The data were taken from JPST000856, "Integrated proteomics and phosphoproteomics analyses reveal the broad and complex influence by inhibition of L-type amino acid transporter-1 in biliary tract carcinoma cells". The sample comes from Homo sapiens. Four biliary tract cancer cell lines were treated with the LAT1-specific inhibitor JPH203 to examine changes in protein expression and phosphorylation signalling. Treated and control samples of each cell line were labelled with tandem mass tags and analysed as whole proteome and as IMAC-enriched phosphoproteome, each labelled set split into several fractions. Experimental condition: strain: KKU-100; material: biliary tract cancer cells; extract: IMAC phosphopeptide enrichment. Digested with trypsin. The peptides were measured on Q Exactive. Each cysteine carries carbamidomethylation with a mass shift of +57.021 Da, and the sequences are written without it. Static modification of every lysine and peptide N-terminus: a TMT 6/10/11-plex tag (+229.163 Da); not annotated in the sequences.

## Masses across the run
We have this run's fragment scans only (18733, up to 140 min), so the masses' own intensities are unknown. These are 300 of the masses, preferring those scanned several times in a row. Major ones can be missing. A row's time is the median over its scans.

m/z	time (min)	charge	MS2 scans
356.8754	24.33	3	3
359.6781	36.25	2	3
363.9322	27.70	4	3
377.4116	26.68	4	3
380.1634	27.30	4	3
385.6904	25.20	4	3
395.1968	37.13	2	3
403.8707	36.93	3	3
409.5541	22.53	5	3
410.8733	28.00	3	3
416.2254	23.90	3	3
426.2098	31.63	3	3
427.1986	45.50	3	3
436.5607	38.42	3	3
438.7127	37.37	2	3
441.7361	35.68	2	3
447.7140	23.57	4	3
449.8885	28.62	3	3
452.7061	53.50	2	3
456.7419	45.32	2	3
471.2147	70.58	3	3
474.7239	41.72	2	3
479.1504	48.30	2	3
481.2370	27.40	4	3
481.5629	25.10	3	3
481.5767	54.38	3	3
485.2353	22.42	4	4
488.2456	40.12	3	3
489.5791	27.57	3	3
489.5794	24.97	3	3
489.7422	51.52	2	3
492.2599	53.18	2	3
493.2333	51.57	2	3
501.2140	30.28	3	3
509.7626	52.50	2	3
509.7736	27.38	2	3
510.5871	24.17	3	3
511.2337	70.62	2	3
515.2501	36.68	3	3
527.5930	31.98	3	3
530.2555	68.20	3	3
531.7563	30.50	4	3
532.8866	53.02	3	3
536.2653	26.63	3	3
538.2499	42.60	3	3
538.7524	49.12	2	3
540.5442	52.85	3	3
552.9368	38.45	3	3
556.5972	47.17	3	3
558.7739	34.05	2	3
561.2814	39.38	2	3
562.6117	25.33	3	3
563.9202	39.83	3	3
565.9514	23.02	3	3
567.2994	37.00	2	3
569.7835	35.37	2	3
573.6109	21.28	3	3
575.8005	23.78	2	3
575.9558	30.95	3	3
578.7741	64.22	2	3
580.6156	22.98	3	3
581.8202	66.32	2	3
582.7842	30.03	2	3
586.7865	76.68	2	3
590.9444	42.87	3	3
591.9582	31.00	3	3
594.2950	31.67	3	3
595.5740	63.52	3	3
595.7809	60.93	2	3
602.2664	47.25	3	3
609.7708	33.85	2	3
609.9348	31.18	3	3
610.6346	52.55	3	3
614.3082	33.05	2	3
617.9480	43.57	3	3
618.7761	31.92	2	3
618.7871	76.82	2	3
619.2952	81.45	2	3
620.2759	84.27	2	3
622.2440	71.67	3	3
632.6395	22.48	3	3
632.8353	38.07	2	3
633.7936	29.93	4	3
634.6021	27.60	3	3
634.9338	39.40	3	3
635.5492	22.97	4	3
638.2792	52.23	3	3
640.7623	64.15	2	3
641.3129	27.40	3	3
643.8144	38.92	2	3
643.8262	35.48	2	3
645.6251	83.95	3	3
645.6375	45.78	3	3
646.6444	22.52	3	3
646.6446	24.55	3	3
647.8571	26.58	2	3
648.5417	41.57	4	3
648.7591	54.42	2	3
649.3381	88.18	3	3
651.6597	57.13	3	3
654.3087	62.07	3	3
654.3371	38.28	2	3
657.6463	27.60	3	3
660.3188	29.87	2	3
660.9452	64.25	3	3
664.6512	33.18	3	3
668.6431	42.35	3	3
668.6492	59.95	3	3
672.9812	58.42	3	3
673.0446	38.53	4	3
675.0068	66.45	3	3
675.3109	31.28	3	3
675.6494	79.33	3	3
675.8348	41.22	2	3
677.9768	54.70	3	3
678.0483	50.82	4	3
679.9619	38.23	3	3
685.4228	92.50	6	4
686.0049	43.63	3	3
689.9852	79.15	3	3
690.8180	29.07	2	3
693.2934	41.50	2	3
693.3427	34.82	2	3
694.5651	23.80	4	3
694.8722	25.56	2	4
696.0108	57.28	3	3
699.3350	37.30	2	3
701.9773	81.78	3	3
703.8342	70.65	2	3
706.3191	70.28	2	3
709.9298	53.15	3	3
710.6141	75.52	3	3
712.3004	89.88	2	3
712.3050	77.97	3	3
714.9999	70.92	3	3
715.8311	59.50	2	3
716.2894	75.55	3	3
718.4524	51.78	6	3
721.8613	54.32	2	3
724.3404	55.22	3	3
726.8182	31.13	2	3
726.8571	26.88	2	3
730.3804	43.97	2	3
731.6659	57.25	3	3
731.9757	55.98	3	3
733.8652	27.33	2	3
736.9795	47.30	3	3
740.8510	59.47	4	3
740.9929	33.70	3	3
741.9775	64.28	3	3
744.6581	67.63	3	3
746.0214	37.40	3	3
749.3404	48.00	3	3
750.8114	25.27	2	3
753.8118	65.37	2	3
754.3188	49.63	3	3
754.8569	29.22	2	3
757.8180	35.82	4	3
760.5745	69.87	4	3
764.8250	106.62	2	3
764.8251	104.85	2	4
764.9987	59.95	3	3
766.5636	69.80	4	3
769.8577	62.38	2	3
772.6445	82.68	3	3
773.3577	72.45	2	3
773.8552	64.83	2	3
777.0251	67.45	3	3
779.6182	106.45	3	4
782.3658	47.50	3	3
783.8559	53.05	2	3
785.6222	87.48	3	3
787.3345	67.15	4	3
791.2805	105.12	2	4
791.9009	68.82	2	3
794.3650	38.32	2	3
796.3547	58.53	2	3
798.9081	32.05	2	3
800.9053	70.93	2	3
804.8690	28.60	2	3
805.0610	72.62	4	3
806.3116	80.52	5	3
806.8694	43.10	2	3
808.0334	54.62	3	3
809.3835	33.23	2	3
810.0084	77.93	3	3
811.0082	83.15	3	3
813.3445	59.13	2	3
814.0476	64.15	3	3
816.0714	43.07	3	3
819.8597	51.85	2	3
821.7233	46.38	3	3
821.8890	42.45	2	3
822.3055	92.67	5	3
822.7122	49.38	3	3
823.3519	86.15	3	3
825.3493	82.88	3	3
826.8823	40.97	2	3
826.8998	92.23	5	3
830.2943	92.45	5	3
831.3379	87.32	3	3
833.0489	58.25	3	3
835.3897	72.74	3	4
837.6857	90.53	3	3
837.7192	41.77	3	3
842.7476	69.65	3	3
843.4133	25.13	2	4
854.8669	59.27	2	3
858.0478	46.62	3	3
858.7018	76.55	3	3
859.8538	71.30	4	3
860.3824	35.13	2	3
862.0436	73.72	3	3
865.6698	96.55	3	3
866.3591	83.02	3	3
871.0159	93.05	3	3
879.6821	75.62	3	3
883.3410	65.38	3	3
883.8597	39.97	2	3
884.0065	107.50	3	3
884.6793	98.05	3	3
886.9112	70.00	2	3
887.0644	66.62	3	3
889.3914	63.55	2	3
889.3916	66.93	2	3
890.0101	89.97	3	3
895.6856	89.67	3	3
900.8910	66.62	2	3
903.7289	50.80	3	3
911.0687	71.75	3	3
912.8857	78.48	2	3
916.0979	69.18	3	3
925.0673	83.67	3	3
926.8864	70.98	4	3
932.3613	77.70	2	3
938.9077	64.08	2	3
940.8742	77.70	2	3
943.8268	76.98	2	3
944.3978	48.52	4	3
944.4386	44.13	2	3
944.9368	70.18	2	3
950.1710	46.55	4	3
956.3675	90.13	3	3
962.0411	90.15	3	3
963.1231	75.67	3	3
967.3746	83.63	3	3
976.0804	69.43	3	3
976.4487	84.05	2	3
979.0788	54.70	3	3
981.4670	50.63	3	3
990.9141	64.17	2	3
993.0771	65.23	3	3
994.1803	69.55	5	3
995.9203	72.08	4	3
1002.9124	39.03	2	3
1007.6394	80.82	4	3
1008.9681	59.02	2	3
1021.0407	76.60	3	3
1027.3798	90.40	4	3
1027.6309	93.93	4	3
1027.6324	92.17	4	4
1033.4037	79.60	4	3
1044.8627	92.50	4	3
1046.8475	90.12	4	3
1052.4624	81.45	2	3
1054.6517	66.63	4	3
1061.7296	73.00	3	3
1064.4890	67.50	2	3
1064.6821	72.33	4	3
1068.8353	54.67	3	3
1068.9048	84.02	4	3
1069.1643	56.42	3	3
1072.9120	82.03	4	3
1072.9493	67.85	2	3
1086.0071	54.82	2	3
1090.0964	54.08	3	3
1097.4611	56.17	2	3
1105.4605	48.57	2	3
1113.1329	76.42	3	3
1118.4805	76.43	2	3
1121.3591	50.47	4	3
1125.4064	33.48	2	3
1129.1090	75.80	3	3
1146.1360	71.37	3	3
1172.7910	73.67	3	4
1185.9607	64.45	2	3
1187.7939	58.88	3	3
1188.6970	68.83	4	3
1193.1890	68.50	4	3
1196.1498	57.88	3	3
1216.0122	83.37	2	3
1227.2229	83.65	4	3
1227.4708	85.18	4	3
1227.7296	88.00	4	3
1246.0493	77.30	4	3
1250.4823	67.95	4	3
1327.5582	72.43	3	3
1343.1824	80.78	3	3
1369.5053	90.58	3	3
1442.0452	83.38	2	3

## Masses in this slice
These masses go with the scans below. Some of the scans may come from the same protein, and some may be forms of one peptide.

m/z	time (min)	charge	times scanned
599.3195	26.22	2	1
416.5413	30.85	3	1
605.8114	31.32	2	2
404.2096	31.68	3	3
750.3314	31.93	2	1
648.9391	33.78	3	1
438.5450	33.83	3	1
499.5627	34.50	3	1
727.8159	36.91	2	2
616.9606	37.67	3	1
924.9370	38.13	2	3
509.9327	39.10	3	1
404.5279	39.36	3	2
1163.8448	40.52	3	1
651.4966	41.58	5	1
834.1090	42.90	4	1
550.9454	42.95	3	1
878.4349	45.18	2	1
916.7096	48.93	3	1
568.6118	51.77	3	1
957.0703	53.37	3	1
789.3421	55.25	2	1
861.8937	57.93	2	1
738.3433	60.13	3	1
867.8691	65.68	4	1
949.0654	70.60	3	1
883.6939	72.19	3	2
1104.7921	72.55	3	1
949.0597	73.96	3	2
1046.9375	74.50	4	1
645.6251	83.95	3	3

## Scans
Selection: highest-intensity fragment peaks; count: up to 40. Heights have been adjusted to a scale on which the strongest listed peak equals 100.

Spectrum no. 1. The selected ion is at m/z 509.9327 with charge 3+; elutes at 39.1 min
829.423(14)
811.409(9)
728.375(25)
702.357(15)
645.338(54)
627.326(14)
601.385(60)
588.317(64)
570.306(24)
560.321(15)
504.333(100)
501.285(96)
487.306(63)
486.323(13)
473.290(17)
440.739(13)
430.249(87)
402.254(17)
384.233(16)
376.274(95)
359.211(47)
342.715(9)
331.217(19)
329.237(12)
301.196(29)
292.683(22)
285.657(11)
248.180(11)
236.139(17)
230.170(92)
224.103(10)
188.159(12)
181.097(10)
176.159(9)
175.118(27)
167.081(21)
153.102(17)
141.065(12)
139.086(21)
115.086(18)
Peaks accounted for:
- y1 +K, 376.27
- y2 +Q, 504.33
- y3 +P, 601.39
- y3²⁺, 301.20
- b1 +E, 359.21
- b2 +A, 430.25
- b3 +A, 501.29
- b4 +S, 588.32
- b5 +G, 645.34
- y2-H2O, 486.32
- y2-NH3, 487.31
- y3-NH3²⁺, 292.68
- y4-H3PO4²⁺, 342.72
- b4-H2O, 570.31
- b5-H2O, 627.33
- b6-H2O, 728.38
- b7-H3PO4, 829.42
- a1, 331.22
- a2, 402.25
- a3, 473.29
- a4, 560.32
- intact tag, 230.17
ID: EAASGTT(ph)PQK (0.95)
From: Treacle protein (TCOF1, Q13428)

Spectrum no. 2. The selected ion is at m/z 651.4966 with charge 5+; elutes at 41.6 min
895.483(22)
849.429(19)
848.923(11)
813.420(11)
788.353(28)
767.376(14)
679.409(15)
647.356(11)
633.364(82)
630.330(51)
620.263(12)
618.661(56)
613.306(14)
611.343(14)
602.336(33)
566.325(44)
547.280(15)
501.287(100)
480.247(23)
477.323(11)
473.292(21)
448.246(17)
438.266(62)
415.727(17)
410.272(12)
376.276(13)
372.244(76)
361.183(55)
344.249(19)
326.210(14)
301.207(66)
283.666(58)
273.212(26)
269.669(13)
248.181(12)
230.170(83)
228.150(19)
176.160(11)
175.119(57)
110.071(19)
Peaks accounted for:
- y1 +R, 175.12
- y3 +GE, 361.18
- y6 +GSD, 620.26
- y8 +PA, 788.35
- b1 +A, 301.21
- b2 +A, 372.24
- b3 +E, 501.29
- b4 +E, 630.33
- a1, 273.21
- a2, 344.25
- a3, 473.29
- a4, 602.34
- intact tag, 230.17
ID: AAEEQGDDQDS(ph)EKS(ph)KPAGSDGER (0.90)
From: Heterogeneous nuclear ribonucleoprotein U-like protein 2 (HNRNPUL2, Q1KMD3)

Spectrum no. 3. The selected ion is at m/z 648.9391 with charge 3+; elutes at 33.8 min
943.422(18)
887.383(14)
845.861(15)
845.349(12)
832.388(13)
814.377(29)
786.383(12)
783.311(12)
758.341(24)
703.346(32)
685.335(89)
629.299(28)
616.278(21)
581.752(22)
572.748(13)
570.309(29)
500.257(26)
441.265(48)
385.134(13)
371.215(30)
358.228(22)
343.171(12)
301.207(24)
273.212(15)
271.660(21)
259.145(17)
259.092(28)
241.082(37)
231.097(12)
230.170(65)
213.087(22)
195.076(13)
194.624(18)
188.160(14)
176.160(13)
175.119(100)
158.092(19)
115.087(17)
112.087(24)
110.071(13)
Peaks accounted for:
- y1 +R, 175.12
- y3²⁺ +GR, 194.62
- y4²⁺ +E, 259.15
- y9²⁺, 581.75
- b1 +A, 301.21
- b2 +G, 358.23
- b5 +T(ph)ED, 783.31
- y1-NH3, 158.09
- y3-NH3, 371.22
- y4-NH3, 500.26
- y5-NH3, 629.30
- y6-NH3, 758.34
- y7-NH3, 887.38
- y9-H2O²⁺, 572.75
- b3-H3PO4, 441.27
- b4-H3PO4, 570.31
- b5-H3PO4, 685.34
- b6-H3PO4, 814.38
- b7-H3PO4, 943.42
- a1, 273.21
- precursor-H3PO4³⁺, 616.28
- internal-EE-CO, 231.10
- internal-EE-H2O, 241.08
- internal-EE, 259.09
- internal-EGR, 343.17
- R-NH3 immonium, 112.09
- intact tag, 230.17
ID: AGT(ph)EDEEEEEEGRR (0.99)
From: Proteasome assembly chaperone 1 (PSMG1, O95456)

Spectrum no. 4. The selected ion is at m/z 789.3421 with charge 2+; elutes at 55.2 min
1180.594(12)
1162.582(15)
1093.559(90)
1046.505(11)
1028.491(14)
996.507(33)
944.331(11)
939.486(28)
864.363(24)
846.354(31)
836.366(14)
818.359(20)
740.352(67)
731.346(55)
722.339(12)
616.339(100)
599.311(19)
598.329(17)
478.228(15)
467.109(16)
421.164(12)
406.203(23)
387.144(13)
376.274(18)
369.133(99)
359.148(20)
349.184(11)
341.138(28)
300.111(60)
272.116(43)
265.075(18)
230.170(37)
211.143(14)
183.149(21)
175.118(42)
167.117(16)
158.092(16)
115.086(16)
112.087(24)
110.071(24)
Peaks accounted for: none made
ID: none found

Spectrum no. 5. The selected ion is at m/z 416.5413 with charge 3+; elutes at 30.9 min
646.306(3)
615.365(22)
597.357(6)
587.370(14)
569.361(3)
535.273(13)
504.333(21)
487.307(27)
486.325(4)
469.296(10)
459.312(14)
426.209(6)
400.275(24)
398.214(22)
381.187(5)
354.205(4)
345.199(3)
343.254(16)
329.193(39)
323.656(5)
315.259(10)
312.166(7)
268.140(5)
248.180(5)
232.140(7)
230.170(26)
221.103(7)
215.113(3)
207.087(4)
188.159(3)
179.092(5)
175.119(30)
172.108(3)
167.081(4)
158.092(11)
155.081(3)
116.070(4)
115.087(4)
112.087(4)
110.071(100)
Peaks accounted for:
- y1 +R, 175.12
- y2 +G, 232.14
- y3 +P, 329.19
- b1 +L, 343.25
- b2 +G, 400.28
- b3 +S, 487.31
- b4 +Q, 615.37
- y1-NH3, 158.09
- y2-NH3, 215.11
- y3-NH3, 312.17
- y4-H3PO4, 398.21
- y5-H3PO4, 535.27
- y5-H3PO4²⁺, 268.14
- b3-H2O, 469.30
- b4-H2O, 597.36
- a1, 315.26
- a3, 459.31
- a4, 587.37
- internal-PG, 155.08
- H immonium, 110.07
- R-NH3 immonium, 112.09
- intact tag, 230.17
ID: LGSQHS(ph)PGR (0.99)
From: Abl interactor 1 (ABI1, Q8IZP0)

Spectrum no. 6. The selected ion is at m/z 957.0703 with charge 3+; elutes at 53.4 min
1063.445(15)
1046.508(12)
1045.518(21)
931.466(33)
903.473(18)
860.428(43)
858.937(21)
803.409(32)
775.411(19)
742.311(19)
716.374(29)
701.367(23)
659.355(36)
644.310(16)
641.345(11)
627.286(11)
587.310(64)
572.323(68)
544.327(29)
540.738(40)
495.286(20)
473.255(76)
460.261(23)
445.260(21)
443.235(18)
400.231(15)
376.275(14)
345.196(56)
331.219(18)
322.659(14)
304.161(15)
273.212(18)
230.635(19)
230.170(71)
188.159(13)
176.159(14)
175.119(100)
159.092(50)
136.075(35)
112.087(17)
Peaks accounted for:
- y1 +R, 175.12
- y2 +R, 331.22
- y3 +E, 460.26
- y3²⁺, 230.64
- b1 +D, 345.20
- b2 +Q, 473.26
- b3 +V, 572.32
- b4 +S, 659.36
- b5 +G, 716.37
- b6 +S, 803.41
- b7 +G, 860.43
- b8 +A, 931.47
- b9 +N, 1045.52
- y3-NH3, 443.24
- y5-H3PO4, 644.31
- y5-H3PO4²⁺, 322.66
- y9-H3PO4²⁺, 540.74
- b4-H2O, 641.35
- a2, 445.26
- a3, 544.33
- a6, 775.41
- a8, 903.47
- R-NH3 immonium, 112.09
- Y immonium, 136.08
- W immonium, 159.09
- intact tag, 230.17
ID: DQVSGSGANNTEWDTGYDS(ph)DERR with an M+1 precursor (0.98)
From: Fibroblast growth factor receptor substrate 2 (FRS2, Q8WU20)

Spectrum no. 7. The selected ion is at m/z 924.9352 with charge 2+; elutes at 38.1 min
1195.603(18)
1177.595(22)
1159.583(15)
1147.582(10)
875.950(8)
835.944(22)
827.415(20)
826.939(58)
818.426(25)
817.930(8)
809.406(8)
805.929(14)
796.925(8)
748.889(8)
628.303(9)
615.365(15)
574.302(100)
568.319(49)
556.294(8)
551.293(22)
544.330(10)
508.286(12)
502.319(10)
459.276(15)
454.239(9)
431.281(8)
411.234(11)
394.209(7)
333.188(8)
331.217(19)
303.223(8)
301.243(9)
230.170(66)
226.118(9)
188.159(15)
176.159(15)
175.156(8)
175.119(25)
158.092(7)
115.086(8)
Peaks accounted for:
- y1 +R, 175.12
- y5, 568.32
- b1 +T, 331.22
- b2 +Q, 459.28
- b3 +D, 574.30
- y1-NH3, 158.09
- y4-NH3, 454.24
- y5-NH3, 551.29
- y12-H3PO4, 1177.60
- b3-H2O, 556.29
- b6-H3PO4, 827.42
- a1, 303.22
- a2, 431.28
- precursor-H3PO4²⁺, 875.95
- internal-PQ, 226.12
- internal-PPQA, 394.21
- intact tag, 230.17
ID: TQDPSS(ph)PGTTPPQAR (0.45); else TQDPS(ph)SPGTTPPQAR (0.20); else TQDPSSPGTT(ph)PPQAR (0.15)
The site of the modification is ambiguous.
From: Chromatin assembly factor 1 subunit B (CHAF1B, Q13112)

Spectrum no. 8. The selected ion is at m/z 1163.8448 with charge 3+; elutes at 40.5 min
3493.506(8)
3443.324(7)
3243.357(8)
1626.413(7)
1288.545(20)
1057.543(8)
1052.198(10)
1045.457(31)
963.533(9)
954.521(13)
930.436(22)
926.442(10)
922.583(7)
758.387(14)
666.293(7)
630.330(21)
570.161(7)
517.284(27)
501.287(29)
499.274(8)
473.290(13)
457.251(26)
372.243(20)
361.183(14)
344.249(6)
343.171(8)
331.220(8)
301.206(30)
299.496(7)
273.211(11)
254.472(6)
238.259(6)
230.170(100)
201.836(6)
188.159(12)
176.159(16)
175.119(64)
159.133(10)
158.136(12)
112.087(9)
Against scan 2, this peptide measures about 236.07 Da heavier. Shared peaks include scan 2's b1, b2, b3, b4 and y1.
Peaks accounted for:
- y1 +R, 175.12
- y2 +R, 331.22
- y4 +GE, 517.28
- b1 +A, 301.21
- b2 +A, 372.24
- b3 +E, 501.29
- b4 +E, 630.33
- b5 +Q, 758.39
- b7 +GD, 930.44
- b8 +D, 1045.46
- b10 +QD, 1288.55
- y4-H2O, 499.27
- y9-H3PO4, 926.44
- a1, 273.21
- a2, 344.25
- a3, 473.29
- internal-GER, 343.17
- R-NH3 immonium, 112.09
- intact tag, 230.17
ID: AAEEQGDDQDS(ph)EKS(ph)KPAGS(ph)DGERR (0.95)
From: Heterogeneous nuclear ribonucleoprotein U-like protein 2 (HNRNPUL2, Q1KMD3)

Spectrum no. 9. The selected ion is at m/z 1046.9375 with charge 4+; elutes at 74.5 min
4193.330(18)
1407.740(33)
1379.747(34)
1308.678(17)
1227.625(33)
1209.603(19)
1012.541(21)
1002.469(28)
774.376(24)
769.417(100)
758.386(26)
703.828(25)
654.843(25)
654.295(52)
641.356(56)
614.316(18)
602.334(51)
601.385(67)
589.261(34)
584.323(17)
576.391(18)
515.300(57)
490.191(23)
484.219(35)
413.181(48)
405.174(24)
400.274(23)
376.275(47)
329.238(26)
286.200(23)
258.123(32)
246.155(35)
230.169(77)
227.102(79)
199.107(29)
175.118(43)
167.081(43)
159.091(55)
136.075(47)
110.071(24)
Peaks accounted for:
- y1 +R, 175.12
- y2 +A, 246.16
- y7, 769.42
- y10 +GSV, 1012.54
- y12 +SQ, 1227.63
- y12²⁺, 614.32
- b1 +V, 329.24
- b2 +A, 400.27
- b3 +D, 515.30
- b4 +S, 602.33
- b4-H2O, 584.32
- b6-H3PO4, 758.39
- H immonium, 110.07
- intact tag, 230.17
ID: VADSS(ph)SFDEDSSDALS(ph)PEQPAS(ph)HESQGSVPSPLEAR (0.15); else VADSSS(ph)FDEDSSDALS(ph)PEQPAS(ph)HESQGSVPSPLEAR (0.10); else VADSS(ph)SFDEDS(ph)SDALS(ph)PEQPASHESQGSVPSPLEAR (0.10); else VADSS(ph)SFDEDSS(ph)DALS(ph)PEQPASHESQGSVPSPLEAR (0.10)
The site of the modification is ambiguous.
From: Myocardin-related transcription factor A (MRTFA, Q969V6), if the peptide is right

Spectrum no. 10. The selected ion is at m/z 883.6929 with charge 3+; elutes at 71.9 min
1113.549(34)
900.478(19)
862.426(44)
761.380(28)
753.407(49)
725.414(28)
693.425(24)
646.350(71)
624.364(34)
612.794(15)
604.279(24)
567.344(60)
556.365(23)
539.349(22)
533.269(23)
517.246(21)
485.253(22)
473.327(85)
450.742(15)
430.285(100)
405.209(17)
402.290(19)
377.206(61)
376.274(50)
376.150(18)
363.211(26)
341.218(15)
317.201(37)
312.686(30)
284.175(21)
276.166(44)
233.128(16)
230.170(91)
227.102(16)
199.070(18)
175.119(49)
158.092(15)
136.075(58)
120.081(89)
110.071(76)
Peaks accounted for:
- y1 +R, 175.12
- y2 +T, 276.17
- y3 +E, 405.21
- y4 +Q, 533.27
- y5 +I, 646.35
- y6 +D, 761.38
- y7 +T, 862.43
- b1 +S, 317.20
- b2 +L, 430.29
- b3 +H, 567.34
- b3²⁺, 284.18
- b4 +G, 624.36
- b4²⁺, 312.69
- b5 +E, 753.41
- b5²⁺, 377.21
- b6 +F, 900.48
- b6²⁺, 450.74
- y1-NH3, 158.09
- b7-H3PO4²⁺, 485.25
- a2, 402.29
- a3, 539.35
- a5, 725.41
- H immonium, 110.07
- F immonium, 120.08
- intact tag, 230.17
ID: SLHGEFS(ph)AS(ph)DS(ph)SLTDIQETR (0.40); else SLHGEFS(ph)AS(ph)DSS(ph)LTDIQETR (0.35); else SLHGEFS(ph)ASDS(ph)S(ph)LTDIQETR (0.20)
The site of the modification is ambiguous.
From: Signal-induced proliferation-associated 1-like protein 1 (SIPA1L1, O43166)

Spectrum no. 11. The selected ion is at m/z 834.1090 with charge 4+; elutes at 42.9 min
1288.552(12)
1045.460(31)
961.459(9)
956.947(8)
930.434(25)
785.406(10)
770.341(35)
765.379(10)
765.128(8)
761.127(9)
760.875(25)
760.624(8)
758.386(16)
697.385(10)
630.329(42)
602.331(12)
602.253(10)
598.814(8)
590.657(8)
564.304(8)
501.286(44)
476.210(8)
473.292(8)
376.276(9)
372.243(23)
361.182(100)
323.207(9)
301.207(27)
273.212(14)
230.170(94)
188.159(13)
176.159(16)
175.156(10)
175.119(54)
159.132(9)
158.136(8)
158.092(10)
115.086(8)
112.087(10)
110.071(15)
Compared with scan 2, the neutral mass is about 79.96 Da heavier. Shared peaks include scan 2's b1, b2, b3, b4, y1 and y3.
Peaks accounted for:
- y1 +R, 175.12
- y3 +GE, 361.18
- y4 +D, 476.21
- b1 +A, 301.21
- b2 +A, 372.24
- b3 +E, 501.29
- b4 +E, 630.33
- b5 +Q, 758.39
- b7 +GD, 930.43
- b8 +D, 1045.46
- b10 +QD, 1288.55
- y1-NH3, 158.09
- y6-H3PO4, 602.25
- y8-H3PO4, 770.34
- y9-H3PO4²⁺, 564.30
- a1, 273.21
- a3, 473.29
- a4, 602.33
- R-NH3 immonium, 112.09
- intact tag, 230.17
ID: AAEEQGDDQDS(ph)EKS(ph)KPAGS(ph)DGER (0.95)
From: Heterogeneous nuclear ribonucleoprotein U-like protein 2 (HNRNPUL2, Q1KMD3)

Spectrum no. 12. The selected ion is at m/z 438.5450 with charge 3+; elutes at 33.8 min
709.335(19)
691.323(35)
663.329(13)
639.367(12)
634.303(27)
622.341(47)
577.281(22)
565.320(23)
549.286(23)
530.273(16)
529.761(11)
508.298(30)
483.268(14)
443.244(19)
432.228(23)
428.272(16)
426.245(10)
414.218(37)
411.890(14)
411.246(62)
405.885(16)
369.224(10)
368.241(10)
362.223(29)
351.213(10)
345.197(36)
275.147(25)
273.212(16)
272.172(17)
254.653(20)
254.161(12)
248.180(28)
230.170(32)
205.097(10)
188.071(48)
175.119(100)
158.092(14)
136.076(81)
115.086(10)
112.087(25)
Peaks accounted for:
- y1 +R, 175.12
- y3 +PR, 428.27
- y6 +GGP, 639.37
- b1 +D, 345.20
- y1-NH3, 158.09
- y3-NH3, 411.25
- y4-NH3, 508.30
- y4-NH3²⁺, 254.65
- y5-NH3, 565.32
- y6-NH3, 622.34
- b2-H3PO4, 414.22
- b3-H3PO4, 577.28
- b4-H3PO4, 634.30
- b5-H3PO4, 691.32
- precursor-H3PO4³⁺, 405.89
- internal-PR, 254.16
- internal-PPR, 351.21
- R-NH3 immonium, 112.09
- Y immonium, 136.08
- intact tag, 230.17
ID: DS(ph)YGGPPRR (0.98)
From: RNA-binding motif protein, X chromosome (RBMX, P38159) (or a close relative)

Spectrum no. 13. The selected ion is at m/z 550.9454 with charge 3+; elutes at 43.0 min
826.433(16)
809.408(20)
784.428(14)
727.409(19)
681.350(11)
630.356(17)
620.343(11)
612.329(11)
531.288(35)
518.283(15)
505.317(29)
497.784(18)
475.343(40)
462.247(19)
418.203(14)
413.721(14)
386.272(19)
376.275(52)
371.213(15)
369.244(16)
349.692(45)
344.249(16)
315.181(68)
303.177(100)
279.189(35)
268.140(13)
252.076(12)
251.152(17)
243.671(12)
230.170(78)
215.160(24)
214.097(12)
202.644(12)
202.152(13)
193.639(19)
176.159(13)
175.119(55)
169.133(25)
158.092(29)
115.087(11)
Peaks accounted for:
- y1 +R, 175.12
- y3 +GA, 303.18
- y4 +D, 418.20
- y5 +L, 531.29
- y6 +V, 630.36
- y7 +P, 727.41
- y8 +G, 784.43
- b1 +R, 386.27
- b1²⁺, 193.64
- b3²⁺ +QD, 315.18
- y1-NH3, 158.09
- b3-NH3, 612.33
- b4-H3PO4²⁺, 349.69
- b6-H3PO4, 826.43
- b6-H3PO4²⁺, 413.72
- b7-H3PO4²⁺, 462.25
- precursor-H3PO4³⁺, 518.28
- intact tag, 230.17
ID: RQDS(ph)AGPVLDGAR (0.99)
From: Cingulin-like protein 1 (CGNL1, Q0VF96)

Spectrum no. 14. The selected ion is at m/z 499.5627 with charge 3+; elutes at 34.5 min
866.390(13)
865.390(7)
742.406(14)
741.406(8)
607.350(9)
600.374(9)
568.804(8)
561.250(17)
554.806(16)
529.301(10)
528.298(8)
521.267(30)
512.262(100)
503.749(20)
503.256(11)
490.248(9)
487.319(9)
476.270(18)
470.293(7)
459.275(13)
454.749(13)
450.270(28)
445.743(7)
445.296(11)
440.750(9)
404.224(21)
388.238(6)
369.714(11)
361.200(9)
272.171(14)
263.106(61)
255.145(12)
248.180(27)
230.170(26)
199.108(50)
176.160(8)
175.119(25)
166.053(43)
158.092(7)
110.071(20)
Peaks accounted for:
- y1 +M(ox), 166.05
- y2 +P, 263.11
- b2 +TR, 487.32
- b4²⁺ +HN, 369.71
- b7²⁺ +S(ph)TD, 561.25
- y2-CH4SO, 199.11
- b2-NH3, 470.29
- b3-NH3, 607.35
- b4-NH3²⁺, 361.20
- b5-H3PO4²⁺, 404.22
- b6-H3PO4²⁺, 454.75
- b7-H3PO4²⁺, 512.26
- b8-H3PO4²⁺, 568.80
- H immonium, 110.07
- intact tag, 230.17
ID: TRHNS(ph)TDLPM(ox) (0.90); else TRHNST(ph)DLPM(ox) (0.05)
The site of the modification is ambiguous.
From: Fibroblast growth factor receptor substrate 2 (FRS2, Q8WU20)

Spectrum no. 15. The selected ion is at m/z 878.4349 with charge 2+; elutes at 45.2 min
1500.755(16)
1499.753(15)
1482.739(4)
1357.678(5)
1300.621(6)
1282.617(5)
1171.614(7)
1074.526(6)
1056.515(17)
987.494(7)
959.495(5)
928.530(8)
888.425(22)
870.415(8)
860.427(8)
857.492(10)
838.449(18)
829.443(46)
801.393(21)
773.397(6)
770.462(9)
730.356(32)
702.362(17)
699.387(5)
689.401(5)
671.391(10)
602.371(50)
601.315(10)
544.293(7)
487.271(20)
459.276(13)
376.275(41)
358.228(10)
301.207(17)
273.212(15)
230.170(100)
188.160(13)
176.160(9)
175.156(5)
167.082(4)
Peaks accounted for:
- y1 +K, 376.28
- y3 +PE, 602.37
- b1 +A, 301.21
- b2 +G, 358.23
- b3 +E, 487.27
- b4 +G, 544.29
- b5 +G, 601.32
- b6 +E, 730.36
- b7 +A, 801.39
- b8 +S, 888.43
- b9 +V, 987.49
- y4-H3PO4, 671.39
- y5-H3PO4, 770.46
- y6-H3PO4, 857.49
- y7-H3PO4, 928.53
- y10-H3PO4, 1171.61
- y12-H3PO4, 1357.68
- b8-H2O, 870.42
- b10-H3PO4, 1056.52
- b12-H3PO4, 1282.62
- a1, 273.21
- a3, 459.28
- a6, 702.36
- a7, 773.40
- a8, 860.43
- a9, 959.50
- precursor-H3PO4²⁺, 829.44
- intact tag, 230.17
ID: AGEGGEASVS(ph)PEK (0.99)
From: Treacle protein (TCOF1, Q13428)

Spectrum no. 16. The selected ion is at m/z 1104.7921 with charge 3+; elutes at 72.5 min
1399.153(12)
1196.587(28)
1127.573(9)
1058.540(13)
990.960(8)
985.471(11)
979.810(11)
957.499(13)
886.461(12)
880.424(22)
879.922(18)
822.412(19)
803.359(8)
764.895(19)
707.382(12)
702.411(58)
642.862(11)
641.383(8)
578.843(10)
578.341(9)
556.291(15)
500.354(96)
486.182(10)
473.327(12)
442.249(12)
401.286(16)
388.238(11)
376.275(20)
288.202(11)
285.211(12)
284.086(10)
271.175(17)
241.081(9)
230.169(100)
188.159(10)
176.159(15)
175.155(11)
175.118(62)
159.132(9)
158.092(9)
Peaks accounted for:
- y1 +R, 175.12
- y2 +I, 288.20
- y3 +L, 401.29
- y4 +V, 500.35
- y6 +SD, 702.41
- y1-NH3, 158.09
- y2-NH3, 271.18
- y8-H3PO4, 886.46
- y9-H3PO4, 957.50
- y10-H3PO4, 1058.54
- b2-CH4SO, 442.25
- b3-CH4SO, 556.29
- intact tag, 230.17
ID: M(ox)ENLKEEEDDDS(ph)S(ph)TAS(ph)DSDVLIR (0.80); else M(ox)ENLKEEEDDDS(ph)ST(ph)AS(ph)DSDVLIR (0.05)
The site of the modification is ambiguous.
From: Transmembrane protein 104 (TMEM104, Q8NE00)

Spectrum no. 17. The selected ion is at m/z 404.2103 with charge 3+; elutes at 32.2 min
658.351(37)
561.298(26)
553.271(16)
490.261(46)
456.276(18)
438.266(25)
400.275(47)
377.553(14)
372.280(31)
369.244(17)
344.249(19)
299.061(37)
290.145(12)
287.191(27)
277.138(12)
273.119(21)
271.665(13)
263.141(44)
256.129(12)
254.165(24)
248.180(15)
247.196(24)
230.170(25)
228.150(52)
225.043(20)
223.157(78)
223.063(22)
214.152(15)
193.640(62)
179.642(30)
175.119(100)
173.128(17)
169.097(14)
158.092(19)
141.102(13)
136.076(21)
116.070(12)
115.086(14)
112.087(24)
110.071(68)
Peaks accounted for:
- y1 +R, 175.12
- y2 +D, 290.15
- y4 +SI, 490.26
- y5 +A, 561.30
- y6 +P, 658.35
- b1²⁺ +R, 193.64
- b2 +S(ph), 553.27
- b2²⁺, 277.14
- y1-NH3, 158.09
- y2-NH3, 273.12
- b2-H3PO4²⁺, 228.15
- internal-PAS, 256.13
- R-NH3 immonium, 112.09
- intact tag, 230.17
ID: RS(ph)PASIDR (0.99)
From: Signal-induced proliferation-associated 1-like protein 1 (SIPA1L1, O43166)

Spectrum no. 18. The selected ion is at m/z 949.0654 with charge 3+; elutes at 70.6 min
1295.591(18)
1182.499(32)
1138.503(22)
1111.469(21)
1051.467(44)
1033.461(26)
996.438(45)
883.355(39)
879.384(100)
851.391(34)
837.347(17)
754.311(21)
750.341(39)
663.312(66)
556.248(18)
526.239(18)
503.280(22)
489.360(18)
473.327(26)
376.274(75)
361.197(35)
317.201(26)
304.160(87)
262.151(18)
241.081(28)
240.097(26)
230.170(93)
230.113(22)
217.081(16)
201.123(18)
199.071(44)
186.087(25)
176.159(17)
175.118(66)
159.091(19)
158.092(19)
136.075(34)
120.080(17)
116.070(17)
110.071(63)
Peaks accounted for:
- y1 +R, 175.12
- y2 +E, 304.16
- y4 +HD, 556.25
- b1 +S, 317.20
- b2 +W, 503.28
- b3 +C, 663.31
- b4 +S, 750.34
- b5 +E, 879.38
- b7 +AT, 1051.47
- b8 +S, 1138.50
- y1-NH3, 158.09
- y6-H3PO4, 754.31
- y7-H3PO4, 883.36
- y8-H3PO4, 996.44
- y9-H3PO4, 1111.47
- y10-H3PO4, 1182.50
- y11-H3PO4, 1295.59
- b7-H2O, 1033.46
- a5, 851.39
- internal-GQ, 186.09
- internal-SE-H2O, 199.07
- internal-SE, 217.08
- H immonium, 110.07
- W immonium, 159.09
- intact tag, 230.17
ID: SWCSEATSGQELADLES(ph)EHDER (0.99)
From: Zinc finger protein 692 (ZNF692, Q9BU19)

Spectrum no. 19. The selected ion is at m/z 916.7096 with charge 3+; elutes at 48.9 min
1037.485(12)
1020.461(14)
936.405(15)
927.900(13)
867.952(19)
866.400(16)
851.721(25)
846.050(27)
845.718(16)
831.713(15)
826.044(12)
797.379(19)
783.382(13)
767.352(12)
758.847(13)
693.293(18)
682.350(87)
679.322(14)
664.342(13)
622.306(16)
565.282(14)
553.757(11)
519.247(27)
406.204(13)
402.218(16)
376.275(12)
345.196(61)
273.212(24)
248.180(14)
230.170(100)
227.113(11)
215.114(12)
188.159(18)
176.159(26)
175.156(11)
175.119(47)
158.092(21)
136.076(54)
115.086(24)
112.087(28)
Peaks accounted for:
- y1 +R, 175.12
- y4 +SSG, 406.20
- y6 +LY, 682.35
- y7 +D, 797.38
- b1 +D, 345.20
- b2 +G, 402.22
- b3 +Y, 565.28
- b4 +G, 622.31
- b5 +G, 679.32
- b8 +SRD, 1037.49
- b8²⁺, 519.25
- y1-NH3, 158.09
- y2-NH3, 215.11
- y6-H2O, 664.34
- y8-H3PO4, 866.40
- b8-NH3, 1020.46
- b9-H3PO4²⁺, 553.76
- R-NH3 immonium, 112.09
- Y immonium, 136.08
- intact tag, 230.17
ID: DGYGGSRDS(ph)YSSSRS(ph)DLYSSGR (0.45); else DGYGGSRDS(ph)YSSS(ph)RSDLYSSGR (0.10); else DGYGGSRDS(ph)YSS(ph)SRSDLYSSGR (0.10); else DGYGGSRDS(ph)YS(ph)SSRSDLYSSGR (0.10)
The site of the modification is ambiguous.
From: RNA-binding motif protein, X chromosome (RBMX, P38159), if the peptide is right

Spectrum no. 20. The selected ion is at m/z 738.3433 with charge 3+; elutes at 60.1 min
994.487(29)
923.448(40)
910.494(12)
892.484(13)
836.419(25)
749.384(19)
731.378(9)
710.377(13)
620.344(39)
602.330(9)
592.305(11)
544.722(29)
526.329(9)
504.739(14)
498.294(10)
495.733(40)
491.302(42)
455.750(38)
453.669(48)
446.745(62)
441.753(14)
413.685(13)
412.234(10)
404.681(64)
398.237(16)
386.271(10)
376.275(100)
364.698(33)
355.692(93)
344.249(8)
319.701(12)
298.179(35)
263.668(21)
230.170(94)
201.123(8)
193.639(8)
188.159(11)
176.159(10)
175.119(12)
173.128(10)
Peaks accounted for:
- y1 +K, 376.28
- y2 +D, 491.30
- y3 +E, 620.34
- y4 +E, 749.38
- y5 +S, 836.42
- y6 +S, 923.45
- y7 +A, 994.49
- b1 +R, 386.27
- b1²⁺, 193.64
- b5²⁺, 453.67
- y3-H2O, 602.33
- y4-H2O, 731.38
- b3-H3PO4, 526.33
- b3-H3PO4²⁺, 263.67
- b5-H3PO4²⁺, 404.68
- b7-H3PO4²⁺, 504.74
- b7-H2O²⁺, 544.72
- internal-LS-CO, 173.13
- internal-LS, 201.12
- intact tag, 230.17
ID: RAS(ph)S(ph)DLSIASSEEDK (0.85); else RAS(ph)SDLS(ph)IASSEEDK (0.15)
The site of the modification is ambiguous.
From: STE20-like serine/threonine-protein kinase (SLK, Q9H2G2)

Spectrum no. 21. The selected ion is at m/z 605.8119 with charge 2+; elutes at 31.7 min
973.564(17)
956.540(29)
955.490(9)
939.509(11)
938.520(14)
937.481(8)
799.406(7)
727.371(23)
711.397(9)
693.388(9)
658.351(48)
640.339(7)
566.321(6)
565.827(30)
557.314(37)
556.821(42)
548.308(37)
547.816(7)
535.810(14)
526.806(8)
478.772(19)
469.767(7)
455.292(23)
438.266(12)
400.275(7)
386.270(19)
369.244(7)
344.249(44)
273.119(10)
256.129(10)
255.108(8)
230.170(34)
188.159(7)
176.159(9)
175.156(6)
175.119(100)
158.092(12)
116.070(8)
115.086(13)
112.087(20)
Peaks accounted for:
- y1 +R, 175.12
- y6, 658.35
- b1 +R, 386.27
- y1-NH3, 158.09
- y2-NH3, 273.12
- y6-H2O, 640.34
- y7-H3PO4, 727.37
- b2-H3PO4, 455.29
- b7-H3PO4, 938.52
- b7-H3PO4²⁺, 469.77
- precursor-H3PO4²⁺, 556.82
- internal-PAS, 256.13
- R-NH3 immonium, 112.09
- intact tag, 230.17
ID: RS(ph)PASIDR (0.90)
From: Signal-induced proliferation-associated 1-like protein 1 (SIPA1L1, O43166)

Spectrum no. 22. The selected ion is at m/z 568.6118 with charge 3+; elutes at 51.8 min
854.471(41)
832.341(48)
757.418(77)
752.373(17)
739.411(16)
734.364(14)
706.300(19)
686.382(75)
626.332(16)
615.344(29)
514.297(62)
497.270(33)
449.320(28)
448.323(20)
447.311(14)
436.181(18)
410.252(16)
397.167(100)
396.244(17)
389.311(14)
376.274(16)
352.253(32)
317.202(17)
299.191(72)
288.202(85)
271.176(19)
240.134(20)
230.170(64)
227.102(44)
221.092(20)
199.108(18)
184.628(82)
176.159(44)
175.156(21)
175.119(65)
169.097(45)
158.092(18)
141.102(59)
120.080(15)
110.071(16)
Peaks accounted for:
- y1 +R, 175.12
- y2 +I, 288.20
- y4 +PE, 514.30
- y5 +T, 615.34
- y6 +A, 686.38
- y7 +A, 757.42
- y8 +P, 854.47
- b1 +S(ph), 397.17
- b4 +PPD, 706.30
- y1-NH3, 158.09
- y2-NH3, 271.18
- y4-NH3, 497.27
- y7-H2O, 739.41
- b2-H3PO4, 396.24
- b6-H3PO4, 752.37
- b6-H2O, 832.34
- internal-PA-CO, 141.10
- internal-PA, 169.10
- internal-TP, 199.11
- internal-PE, 227.10
- internal-PAA, 240.13
- intact tag, 230.17
ID: S(ph)PPDGSPAATPEIR (0.75); else SPPDGS(ph)PAATPEIR (0.20)
The site of the modification is ambiguous.
From: Myc box-dependent-interacting protein 1 (BIN1, O00499)

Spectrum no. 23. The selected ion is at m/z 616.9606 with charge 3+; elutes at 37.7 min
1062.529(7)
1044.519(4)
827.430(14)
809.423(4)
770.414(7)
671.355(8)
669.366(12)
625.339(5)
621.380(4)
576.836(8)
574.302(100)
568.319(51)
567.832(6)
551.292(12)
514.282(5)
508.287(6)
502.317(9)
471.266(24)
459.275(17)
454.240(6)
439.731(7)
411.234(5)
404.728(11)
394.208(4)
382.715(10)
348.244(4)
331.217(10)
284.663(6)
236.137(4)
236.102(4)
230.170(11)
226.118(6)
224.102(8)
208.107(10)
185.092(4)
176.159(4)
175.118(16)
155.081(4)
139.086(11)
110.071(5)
Peaks accounted for:
- y1 +R, 175.12
- y4 +PQA, 471.27
- y4²⁺, 236.14
- y5 +P, 568.32
- y5²⁺, 284.66
- y6 +T, 669.37
- y7 +T, 770.41
- y8 +G, 827.43
- b1 +T, 331.22
- b2 +Q, 459.28
- b3 +D, 574.30
- b4 +P, 671.36
- y4-NH3, 454.24
- y5-NH3, 551.29
- y8-H2O, 809.42
- internal-PG, 155.08
- internal-PS, 185.09
- internal-PQ, 226.12
- internal-PPQA, 394.21
- intact tag, 230.17
ID: TQDPSS(ph)PGTTPPQAR (0.85); else TQDPS(ph)SPGTTPPQAR (0.15)
The site of the modification is ambiguous.
From: Chromatin assembly factor 1 subunit B (CHAF1B, Q13112)

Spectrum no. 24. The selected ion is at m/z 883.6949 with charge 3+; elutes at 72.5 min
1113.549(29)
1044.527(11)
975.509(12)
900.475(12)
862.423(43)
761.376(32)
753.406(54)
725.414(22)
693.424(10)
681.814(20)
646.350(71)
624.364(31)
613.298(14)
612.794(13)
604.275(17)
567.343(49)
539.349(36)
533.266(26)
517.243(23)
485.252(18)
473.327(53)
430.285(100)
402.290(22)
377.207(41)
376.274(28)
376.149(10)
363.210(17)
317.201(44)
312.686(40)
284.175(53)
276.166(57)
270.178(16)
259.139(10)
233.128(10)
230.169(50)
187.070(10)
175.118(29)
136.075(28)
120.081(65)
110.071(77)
Peaks accounted for:
- y1 +R, 175.12
- y2 +T, 276.17
- y4 +QE, 533.27
- y5 +I, 646.35
- y6 +D, 761.38
- y7 +T, 862.42
- y8 +L, 975.51
- b1 +S, 317.20
- b2 +L, 430.29
- b3 +H, 567.34
- b3²⁺, 284.18
- b4 +G, 624.36
- b4²⁺, 312.69
- b5 +E, 753.41
- b5²⁺, 377.21
- b6 +F, 900.48
- y2-NH3, 259.14
- y9-H3PO4, 1044.53
- b7-H3PO4²⁺, 485.25
- b9-H3PO4²⁺, 604.28
- a2, 402.29
- a3, 539.35
- a5, 725.41
- internal-GE, 187.07
- H immonium, 110.07
- F immonium, 120.08
- intact tag, 230.17
ID: SLHGEFS(ph)AS(ph)DSS(ph)LTDIQETR (0.50); else SLHGEFS(ph)ASDS(ph)S(ph)LTDIQETR (0.25); else SLHGEFS(ph)AS(ph)DS(ph)SLTDIQETR (0.15)
The site of the modification is ambiguous.
From: Signal-induced proliferation-associated 1-like protein 1 (SIPA1L1, O43166)

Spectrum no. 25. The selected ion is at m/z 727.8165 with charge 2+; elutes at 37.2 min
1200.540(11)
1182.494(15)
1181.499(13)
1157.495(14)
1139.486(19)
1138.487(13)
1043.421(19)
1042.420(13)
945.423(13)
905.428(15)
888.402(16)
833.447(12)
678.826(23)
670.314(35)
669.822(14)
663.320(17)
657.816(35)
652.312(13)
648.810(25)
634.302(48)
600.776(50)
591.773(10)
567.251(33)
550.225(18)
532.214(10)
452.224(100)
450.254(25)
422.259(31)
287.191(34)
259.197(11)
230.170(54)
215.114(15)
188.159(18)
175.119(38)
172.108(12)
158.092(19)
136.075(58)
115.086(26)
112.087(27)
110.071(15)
Peaks accounted for:
- y1 +R, 175.12
- y4 +GYG, 452.22
- y5 +D, 567.25
- b1 +G, 287.19
- b2 +Y, 450.25
- y1-NH3, 158.09
- y2-NH3, 215.11
- y5-NH3, 550.23
- b4-H3PO4, 634.30
- b6-H3PO4, 905.43
- b7-H2O, 1042.42
- b9-H3PO4²⁺, 591.77
- a1, 259.20
- a2, 422.26
- precursor-H3PO4²⁺, 678.83
- R-NH3 immonium, 112.09
- Y immonium, 136.08
- intact tag, 230.17
ID: GYS(ph)DRDGYGR (0.99)
From: RNA-binding motif protein, X chromosome (RBMX, P38159)

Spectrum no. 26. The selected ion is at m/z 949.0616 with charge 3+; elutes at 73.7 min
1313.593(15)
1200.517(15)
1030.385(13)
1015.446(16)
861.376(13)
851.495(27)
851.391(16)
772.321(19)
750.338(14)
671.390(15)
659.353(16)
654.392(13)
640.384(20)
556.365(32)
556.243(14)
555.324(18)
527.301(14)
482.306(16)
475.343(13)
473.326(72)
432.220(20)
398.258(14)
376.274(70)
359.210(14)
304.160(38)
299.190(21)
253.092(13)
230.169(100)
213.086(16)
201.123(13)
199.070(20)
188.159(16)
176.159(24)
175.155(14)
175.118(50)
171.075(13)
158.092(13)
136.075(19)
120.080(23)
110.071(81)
Same precursor as scan 18, but 3 min later. A modification may sit on another residue here, which would move the fragments between the two sites. Shared peaks include scan 18's y1, y2 and y4.
Peaks accounted for:
- y1 +R, 175.12
- y2 +E, 304.16
- y4 +HD, 556.24
- y6 +SE, 772.32
- y10, 1200.52
- y11 +L, 1313.59
- b6, 1030.39
- y1-NH3, 158.09
- b5-H3PO4, 861.38
- H immonium, 110.07
- intact tag, 230.17
ID: S(ph)WCSEATSGQELADLESEHDER (0.75); else SWCS(ph)EATSGQELADLESEHDER (0.10)
The site of the modification is ambiguous.
From: Zinc finger protein 692 (ZNF692, Q9BU19)

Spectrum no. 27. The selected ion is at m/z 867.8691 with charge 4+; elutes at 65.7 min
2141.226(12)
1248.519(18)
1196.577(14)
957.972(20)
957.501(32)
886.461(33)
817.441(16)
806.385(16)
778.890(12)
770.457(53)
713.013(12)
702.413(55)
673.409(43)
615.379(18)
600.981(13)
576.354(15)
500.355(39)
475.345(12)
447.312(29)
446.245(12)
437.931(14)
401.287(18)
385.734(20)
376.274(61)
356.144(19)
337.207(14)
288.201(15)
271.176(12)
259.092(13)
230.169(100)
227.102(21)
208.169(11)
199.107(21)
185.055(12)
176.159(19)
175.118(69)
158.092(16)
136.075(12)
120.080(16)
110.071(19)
Peaks accounted for:
- y1 +R, 175.12
- y2 +I, 288.20
- y3 +L, 401.29
- y4 +V, 500.36
- y5 +D, 615.38
- y6 +S, 702.41
- y7 +D, 817.44
- y1-NH3, 158.09
- y2-NH3, 271.18
- y8-H3PO4, 886.46
- y9-H3PO4, 957.50
- intact tag, 230.17
ID: RM(ox)ENLKEEEDDDS(ph)S(ph)TAS(ph)DSDVLIR (0.40); else RM(ox)ENLKEEEDDDS(ph)ST(ph)AS(ph)DSDVLIR (0.30); else RM(ox)ENLKEEEDDDSS(ph)T(ph)AS(ph)DSDVLIR (0.20)
The site of the modification is ambiguous.
From: Transmembrane protein 104 (TMEM104, Q8NE00)

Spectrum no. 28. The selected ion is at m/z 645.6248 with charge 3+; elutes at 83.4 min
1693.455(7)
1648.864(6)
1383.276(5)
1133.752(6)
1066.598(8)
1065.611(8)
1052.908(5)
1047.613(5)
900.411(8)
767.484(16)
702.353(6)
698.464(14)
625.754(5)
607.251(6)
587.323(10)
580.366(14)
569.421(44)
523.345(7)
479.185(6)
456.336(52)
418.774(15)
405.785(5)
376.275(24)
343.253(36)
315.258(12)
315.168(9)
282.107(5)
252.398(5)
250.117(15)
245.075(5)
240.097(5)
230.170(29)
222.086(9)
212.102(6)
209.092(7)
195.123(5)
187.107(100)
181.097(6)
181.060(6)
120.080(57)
Peaks accounted for:
- y2 +PA, 187.11
- b1 +L, 343.25
- b2 +I, 456.34
- b3 +I, 569.42
- b4 +E, 698.46
- b5-H3PO4, 767.48
- b8-H3PO4, 1065.61
- a1, 315.26
- intact tag, 230.17
ID: LIIES(ph)PSNTSS(ph)TEPA (0.30); else LIIES(ph)PSNTS(ph)STEPA (0.25); else LIIES(ph)PSNTSST(ph)EPA (0.20); else LIIES(ph)PSNT(ph)SSTEPA (0.10)
The site of the modification is ambiguous.
From: Coilin (COIL, P38432)

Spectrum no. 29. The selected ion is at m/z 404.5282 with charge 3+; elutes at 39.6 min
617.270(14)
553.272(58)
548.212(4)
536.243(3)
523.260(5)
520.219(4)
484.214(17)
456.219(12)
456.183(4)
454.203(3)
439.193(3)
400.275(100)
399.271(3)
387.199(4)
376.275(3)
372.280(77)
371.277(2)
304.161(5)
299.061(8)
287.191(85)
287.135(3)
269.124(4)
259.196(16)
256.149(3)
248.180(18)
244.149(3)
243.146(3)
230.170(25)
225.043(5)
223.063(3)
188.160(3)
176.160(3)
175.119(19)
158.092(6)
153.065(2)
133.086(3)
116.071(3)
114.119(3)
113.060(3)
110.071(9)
Peaks accounted for:
- y1 +R, 175.12
- y2 +E, 304.16
- b1 +G, 287.19
- b2 +L, 400.28
- y1-NH3, 158.09
- y2-NH3, 287.14
- y3-CH4SO, 387.20
- y4-H3PO4, 520.22
- y5-H3PO4, 617.27
- a1, 259.20
- a2, 372.28
- intact tag, 230.17
ID: GLPPS(ph)M(ox)ER (0.99)
From: RNA-binding motif protein, X chromosome (RBMX, P38159)

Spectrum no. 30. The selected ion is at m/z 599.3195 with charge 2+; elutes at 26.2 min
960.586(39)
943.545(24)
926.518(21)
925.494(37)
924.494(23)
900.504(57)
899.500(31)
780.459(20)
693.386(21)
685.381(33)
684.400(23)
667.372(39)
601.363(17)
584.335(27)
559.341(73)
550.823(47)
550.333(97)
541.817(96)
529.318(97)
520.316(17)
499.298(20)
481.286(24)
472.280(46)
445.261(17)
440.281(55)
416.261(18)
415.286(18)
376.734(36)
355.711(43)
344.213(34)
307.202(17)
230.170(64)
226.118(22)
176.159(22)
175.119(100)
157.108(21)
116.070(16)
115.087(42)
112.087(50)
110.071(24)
Peaks accounted for:
- y1 +R, 175.12
- y3 +IQ, 416.26
- b1 +N, 344.21
- b2 +T, 445.26
- b3 +R, 601.36
- y1-H2O, 157.11
- y4-H3PO4, 499.30
- b3-NH3, 584.34
- b4-H3PO4, 684.40
- precursor-H3PO4²⁺, 550.33
- R-NH3 immonium, 112.09
- intact tag, 230.17
ID: NTRT(ph)IQR (0.99)
From: STE20-like serine/threonine-protein kinase (SLK, Q9H2G2)

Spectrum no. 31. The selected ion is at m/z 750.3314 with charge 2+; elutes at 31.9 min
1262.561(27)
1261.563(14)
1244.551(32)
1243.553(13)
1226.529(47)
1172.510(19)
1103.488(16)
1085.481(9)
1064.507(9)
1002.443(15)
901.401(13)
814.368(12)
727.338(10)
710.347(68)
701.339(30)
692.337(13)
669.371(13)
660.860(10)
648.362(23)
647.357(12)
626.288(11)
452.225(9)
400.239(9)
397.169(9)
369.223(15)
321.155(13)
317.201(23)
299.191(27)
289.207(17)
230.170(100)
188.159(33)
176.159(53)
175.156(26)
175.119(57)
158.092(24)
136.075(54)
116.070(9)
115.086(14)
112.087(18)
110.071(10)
Peaks accounted for:
- y1 +R, 175.12
- y4 +GGY, 452.23
- y6 +SS, 626.29
- y7 +T, 727.34
- y8 +S, 814.37
- y9 +S, 901.40
- y10 +T, 1002.44
- y11 +T, 1103.49
- b1 +S(ph), 397.17
- y1-NH3, 158.09
- y2-NH3, 321.16
- y11-H2O, 1085.48
- b2-H3PO4, 400.24
- b10-H3PO4, 1064.51
- precursor-H3PO4²⁺, 701.34
- R-NH3 immonium, 112.09
- Y immonium, 136.08
- intact tag, 230.17
ID: S(ph)TTSSTSSGGYR (0.90); else ST(ph)TSSTSSGGYR (0.05)
The site of the modification is ambiguous.
From: Abl interactor 1 (ABI1, Q8IZP0)

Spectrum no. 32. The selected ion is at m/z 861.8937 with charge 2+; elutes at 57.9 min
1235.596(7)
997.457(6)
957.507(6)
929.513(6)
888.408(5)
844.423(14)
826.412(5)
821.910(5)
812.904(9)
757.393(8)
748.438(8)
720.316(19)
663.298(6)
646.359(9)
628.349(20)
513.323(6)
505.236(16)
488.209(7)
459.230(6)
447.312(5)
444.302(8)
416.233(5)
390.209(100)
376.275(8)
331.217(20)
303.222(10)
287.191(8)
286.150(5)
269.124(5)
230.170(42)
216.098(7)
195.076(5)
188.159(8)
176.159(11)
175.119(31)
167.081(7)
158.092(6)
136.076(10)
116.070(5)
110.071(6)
Peaks accounted for:
- y1 +R, 175.12
- y3 +SQ, 390.21
- y4 +N(deam), 505.24
- b1 +T, 331.22
- b2 +L, 444.30
- b4 +SD, 646.36
- y1-NH3, 158.09
- y2-NH3, 286.15
- y4-NH3, 488.21
- b3-H2O, 513.32
- b4-H2O, 628.35
- b5-H2O, 757.39
- b6-H2O, 844.42
- b7-H2O, 957.51
- a1, 303.22
- precursor-H3PO4²⁺, 812.90
- internal-SQ, 216.10
- Y immonium, 136.08
- intact tag, 230.17
ID: TLSDESIY(ph)N(deam)SQR (0.60)
From: Signal-induced proliferation-associated 1-like protein 1 (SIPA1L1, O43166), if the peptide is right

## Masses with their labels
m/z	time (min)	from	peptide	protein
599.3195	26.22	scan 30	NTRT(ph)IQR	SLK
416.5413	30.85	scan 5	LGSQHS(ph)PGR	ABI1
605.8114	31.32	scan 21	RS(ph)PASIDR	SIPA1L1
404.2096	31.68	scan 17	RS(ph)PASIDR	SIPA1L1
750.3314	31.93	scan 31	S(ph)TTSSTSSGGYR (site uncertain)	ABI1
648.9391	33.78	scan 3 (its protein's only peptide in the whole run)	AGT(ph)EDEEEEEEGRR	PSMG1 (rests on one peptide)
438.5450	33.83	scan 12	DS(ph)YGGPPRR	RBMX (or a close relative)
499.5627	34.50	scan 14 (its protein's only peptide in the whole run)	TRHNS(ph)TDLPM(ox) (site uncertain)	FRS2 (rests on one peptide)
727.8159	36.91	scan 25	GYS(ph)DRDGYGR	RBMX
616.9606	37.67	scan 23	TQDPSS(ph)PGTTPPQAR (site uncertain)	CHAF1B
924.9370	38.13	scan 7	TQDPSS(ph)PGTTPPQAR (site uncertain)	CHAF1B
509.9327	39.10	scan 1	EAASGTT(ph)PQK	TCOF1
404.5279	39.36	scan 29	GLPPS(ph)M(ox)ER	RBMX
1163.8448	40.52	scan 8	AAEEQGDDQDS(ph)EKS(ph)KPAGS(ph)DGERR	HNRNPUL2
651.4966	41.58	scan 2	AAEEQGDDQDS(ph)EKS(ph)KPAGSDGER	HNRNPUL2
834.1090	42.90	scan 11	AAEEQGDDQDS(ph)EKS(ph)KPAGS(ph)DGER	HNRNPUL2
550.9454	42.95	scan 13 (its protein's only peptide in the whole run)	RQDS(ph)AGPVLDGAR	CGNL1 (rests on one peptide)
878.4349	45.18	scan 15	AGEGGEASVS(ph)PEK	TCOF1
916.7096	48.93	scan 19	DGYGGSRDS(ph)YSSSRS(ph)DLYSSGR (only a guess)	RBMX, if the peptide is right
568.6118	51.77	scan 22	S(ph)PPDGSPAATPEIR (site uncertain)	BIN1
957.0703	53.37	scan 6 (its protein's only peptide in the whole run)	DQVSGSGANNTEWDTGYDS(ph)DERR with an M+1 precursor	FRS2 (rests on one peptide)
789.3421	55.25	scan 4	no label	-
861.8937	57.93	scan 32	TLSDESIY(ph)N(deam)SQR (uncertain)	SIPA1L1, if the peptide is right
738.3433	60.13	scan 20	RAS(ph)S(ph)DLSIASSEEDK (site uncertain)	SLK
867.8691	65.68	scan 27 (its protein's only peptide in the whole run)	RM(ox)ENLKEEEDDDS(ph)S(ph)TAS(ph)DSDVLIR (site uncertain)	TMEM104 (rests on one peptide)
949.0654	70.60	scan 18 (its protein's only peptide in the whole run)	SWCSEATSGQELADLES(ph)EHDER	ZNF692 (rests on one peptide)
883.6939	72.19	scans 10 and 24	SLHGEFS(ph)AS(ph)DSS(ph)LTDIQETR (site uncertain)	SIPA1L1
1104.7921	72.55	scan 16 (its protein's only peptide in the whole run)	M(ox)ENLKEEEDDDS(ph)S(ph)TAS(ph)DSDVLIR (site uncertain)	TMEM104 (rests on one peptide)
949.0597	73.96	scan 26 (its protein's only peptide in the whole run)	S(ph)WCSEATSGQELADLESEHDER (site uncertain)	ZNF692 (rests on one peptide)
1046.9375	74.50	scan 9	VADSS(ph)SFDEDSSDALS(ph)PEQPAS(ph)HESQGSVPSPLEAR (only a guess)	MRTFA, if the peptide is right
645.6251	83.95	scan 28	LIIES(ph)PSNTSS(ph)TEPA (site uncertain)	COIL

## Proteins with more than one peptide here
- Scans 1 and 15: 2 peptides of Treacle protein (TCOF1, Q13428). These scans cover residues 1264-1273 and 1369-1381 of its 1488 residues.
- Scans 2, 8 and 11: 2 peptides of Heterogeneous nuclear ribonucleoprotein U-like protein 2 (HNRNPUL2, Q1KMD3). These scans cover residues 175-198 of its 747 residues.
- Scans 5 and 31: 2 peptides of Abl interactor 1 (ABI1, Q8IZP0). These scans cover residues 220-228 and 323-334 of its 508 residues.
- Scans 6 and 14: 2 peptides of Fibroblast growth factor receptor substrate 2 (FRS2, Q8WU20). These scans cover residues 274-296 and 499-508 of its 508 residues.
- Scans 10, 17, 21 and 24: 2 peptides of Signal-induced proliferation-associated 1-like protein 1 (SIPA1L1, O43166). These scans cover residues 1180-1187 and 1639-1658 of its 1804 residues. Scan 32 may belong here too.
- Scans 12, 25 and 29: 3 peptides of RNA-binding motif protein, X chromosome (RBMX, P38159). These scans cover residues 188-196, 259-268 and 348-355 of its 391 residues. 1 of the peptides could also come from a close relative. Scan 19 may belong here too.
- Scans 16 and 27: 2 peptides of Transmembrane protein 104 (TMEM104, Q8NE00). These scans cover residues 78-101 of its 496 residues.
- Scans 20 and 30: 2 peptides of STE20-like serine/threonine-protein kinase (SLK, Q9H2G2). These scans cover residues 180-186 and 338-352 of its 1235 residues.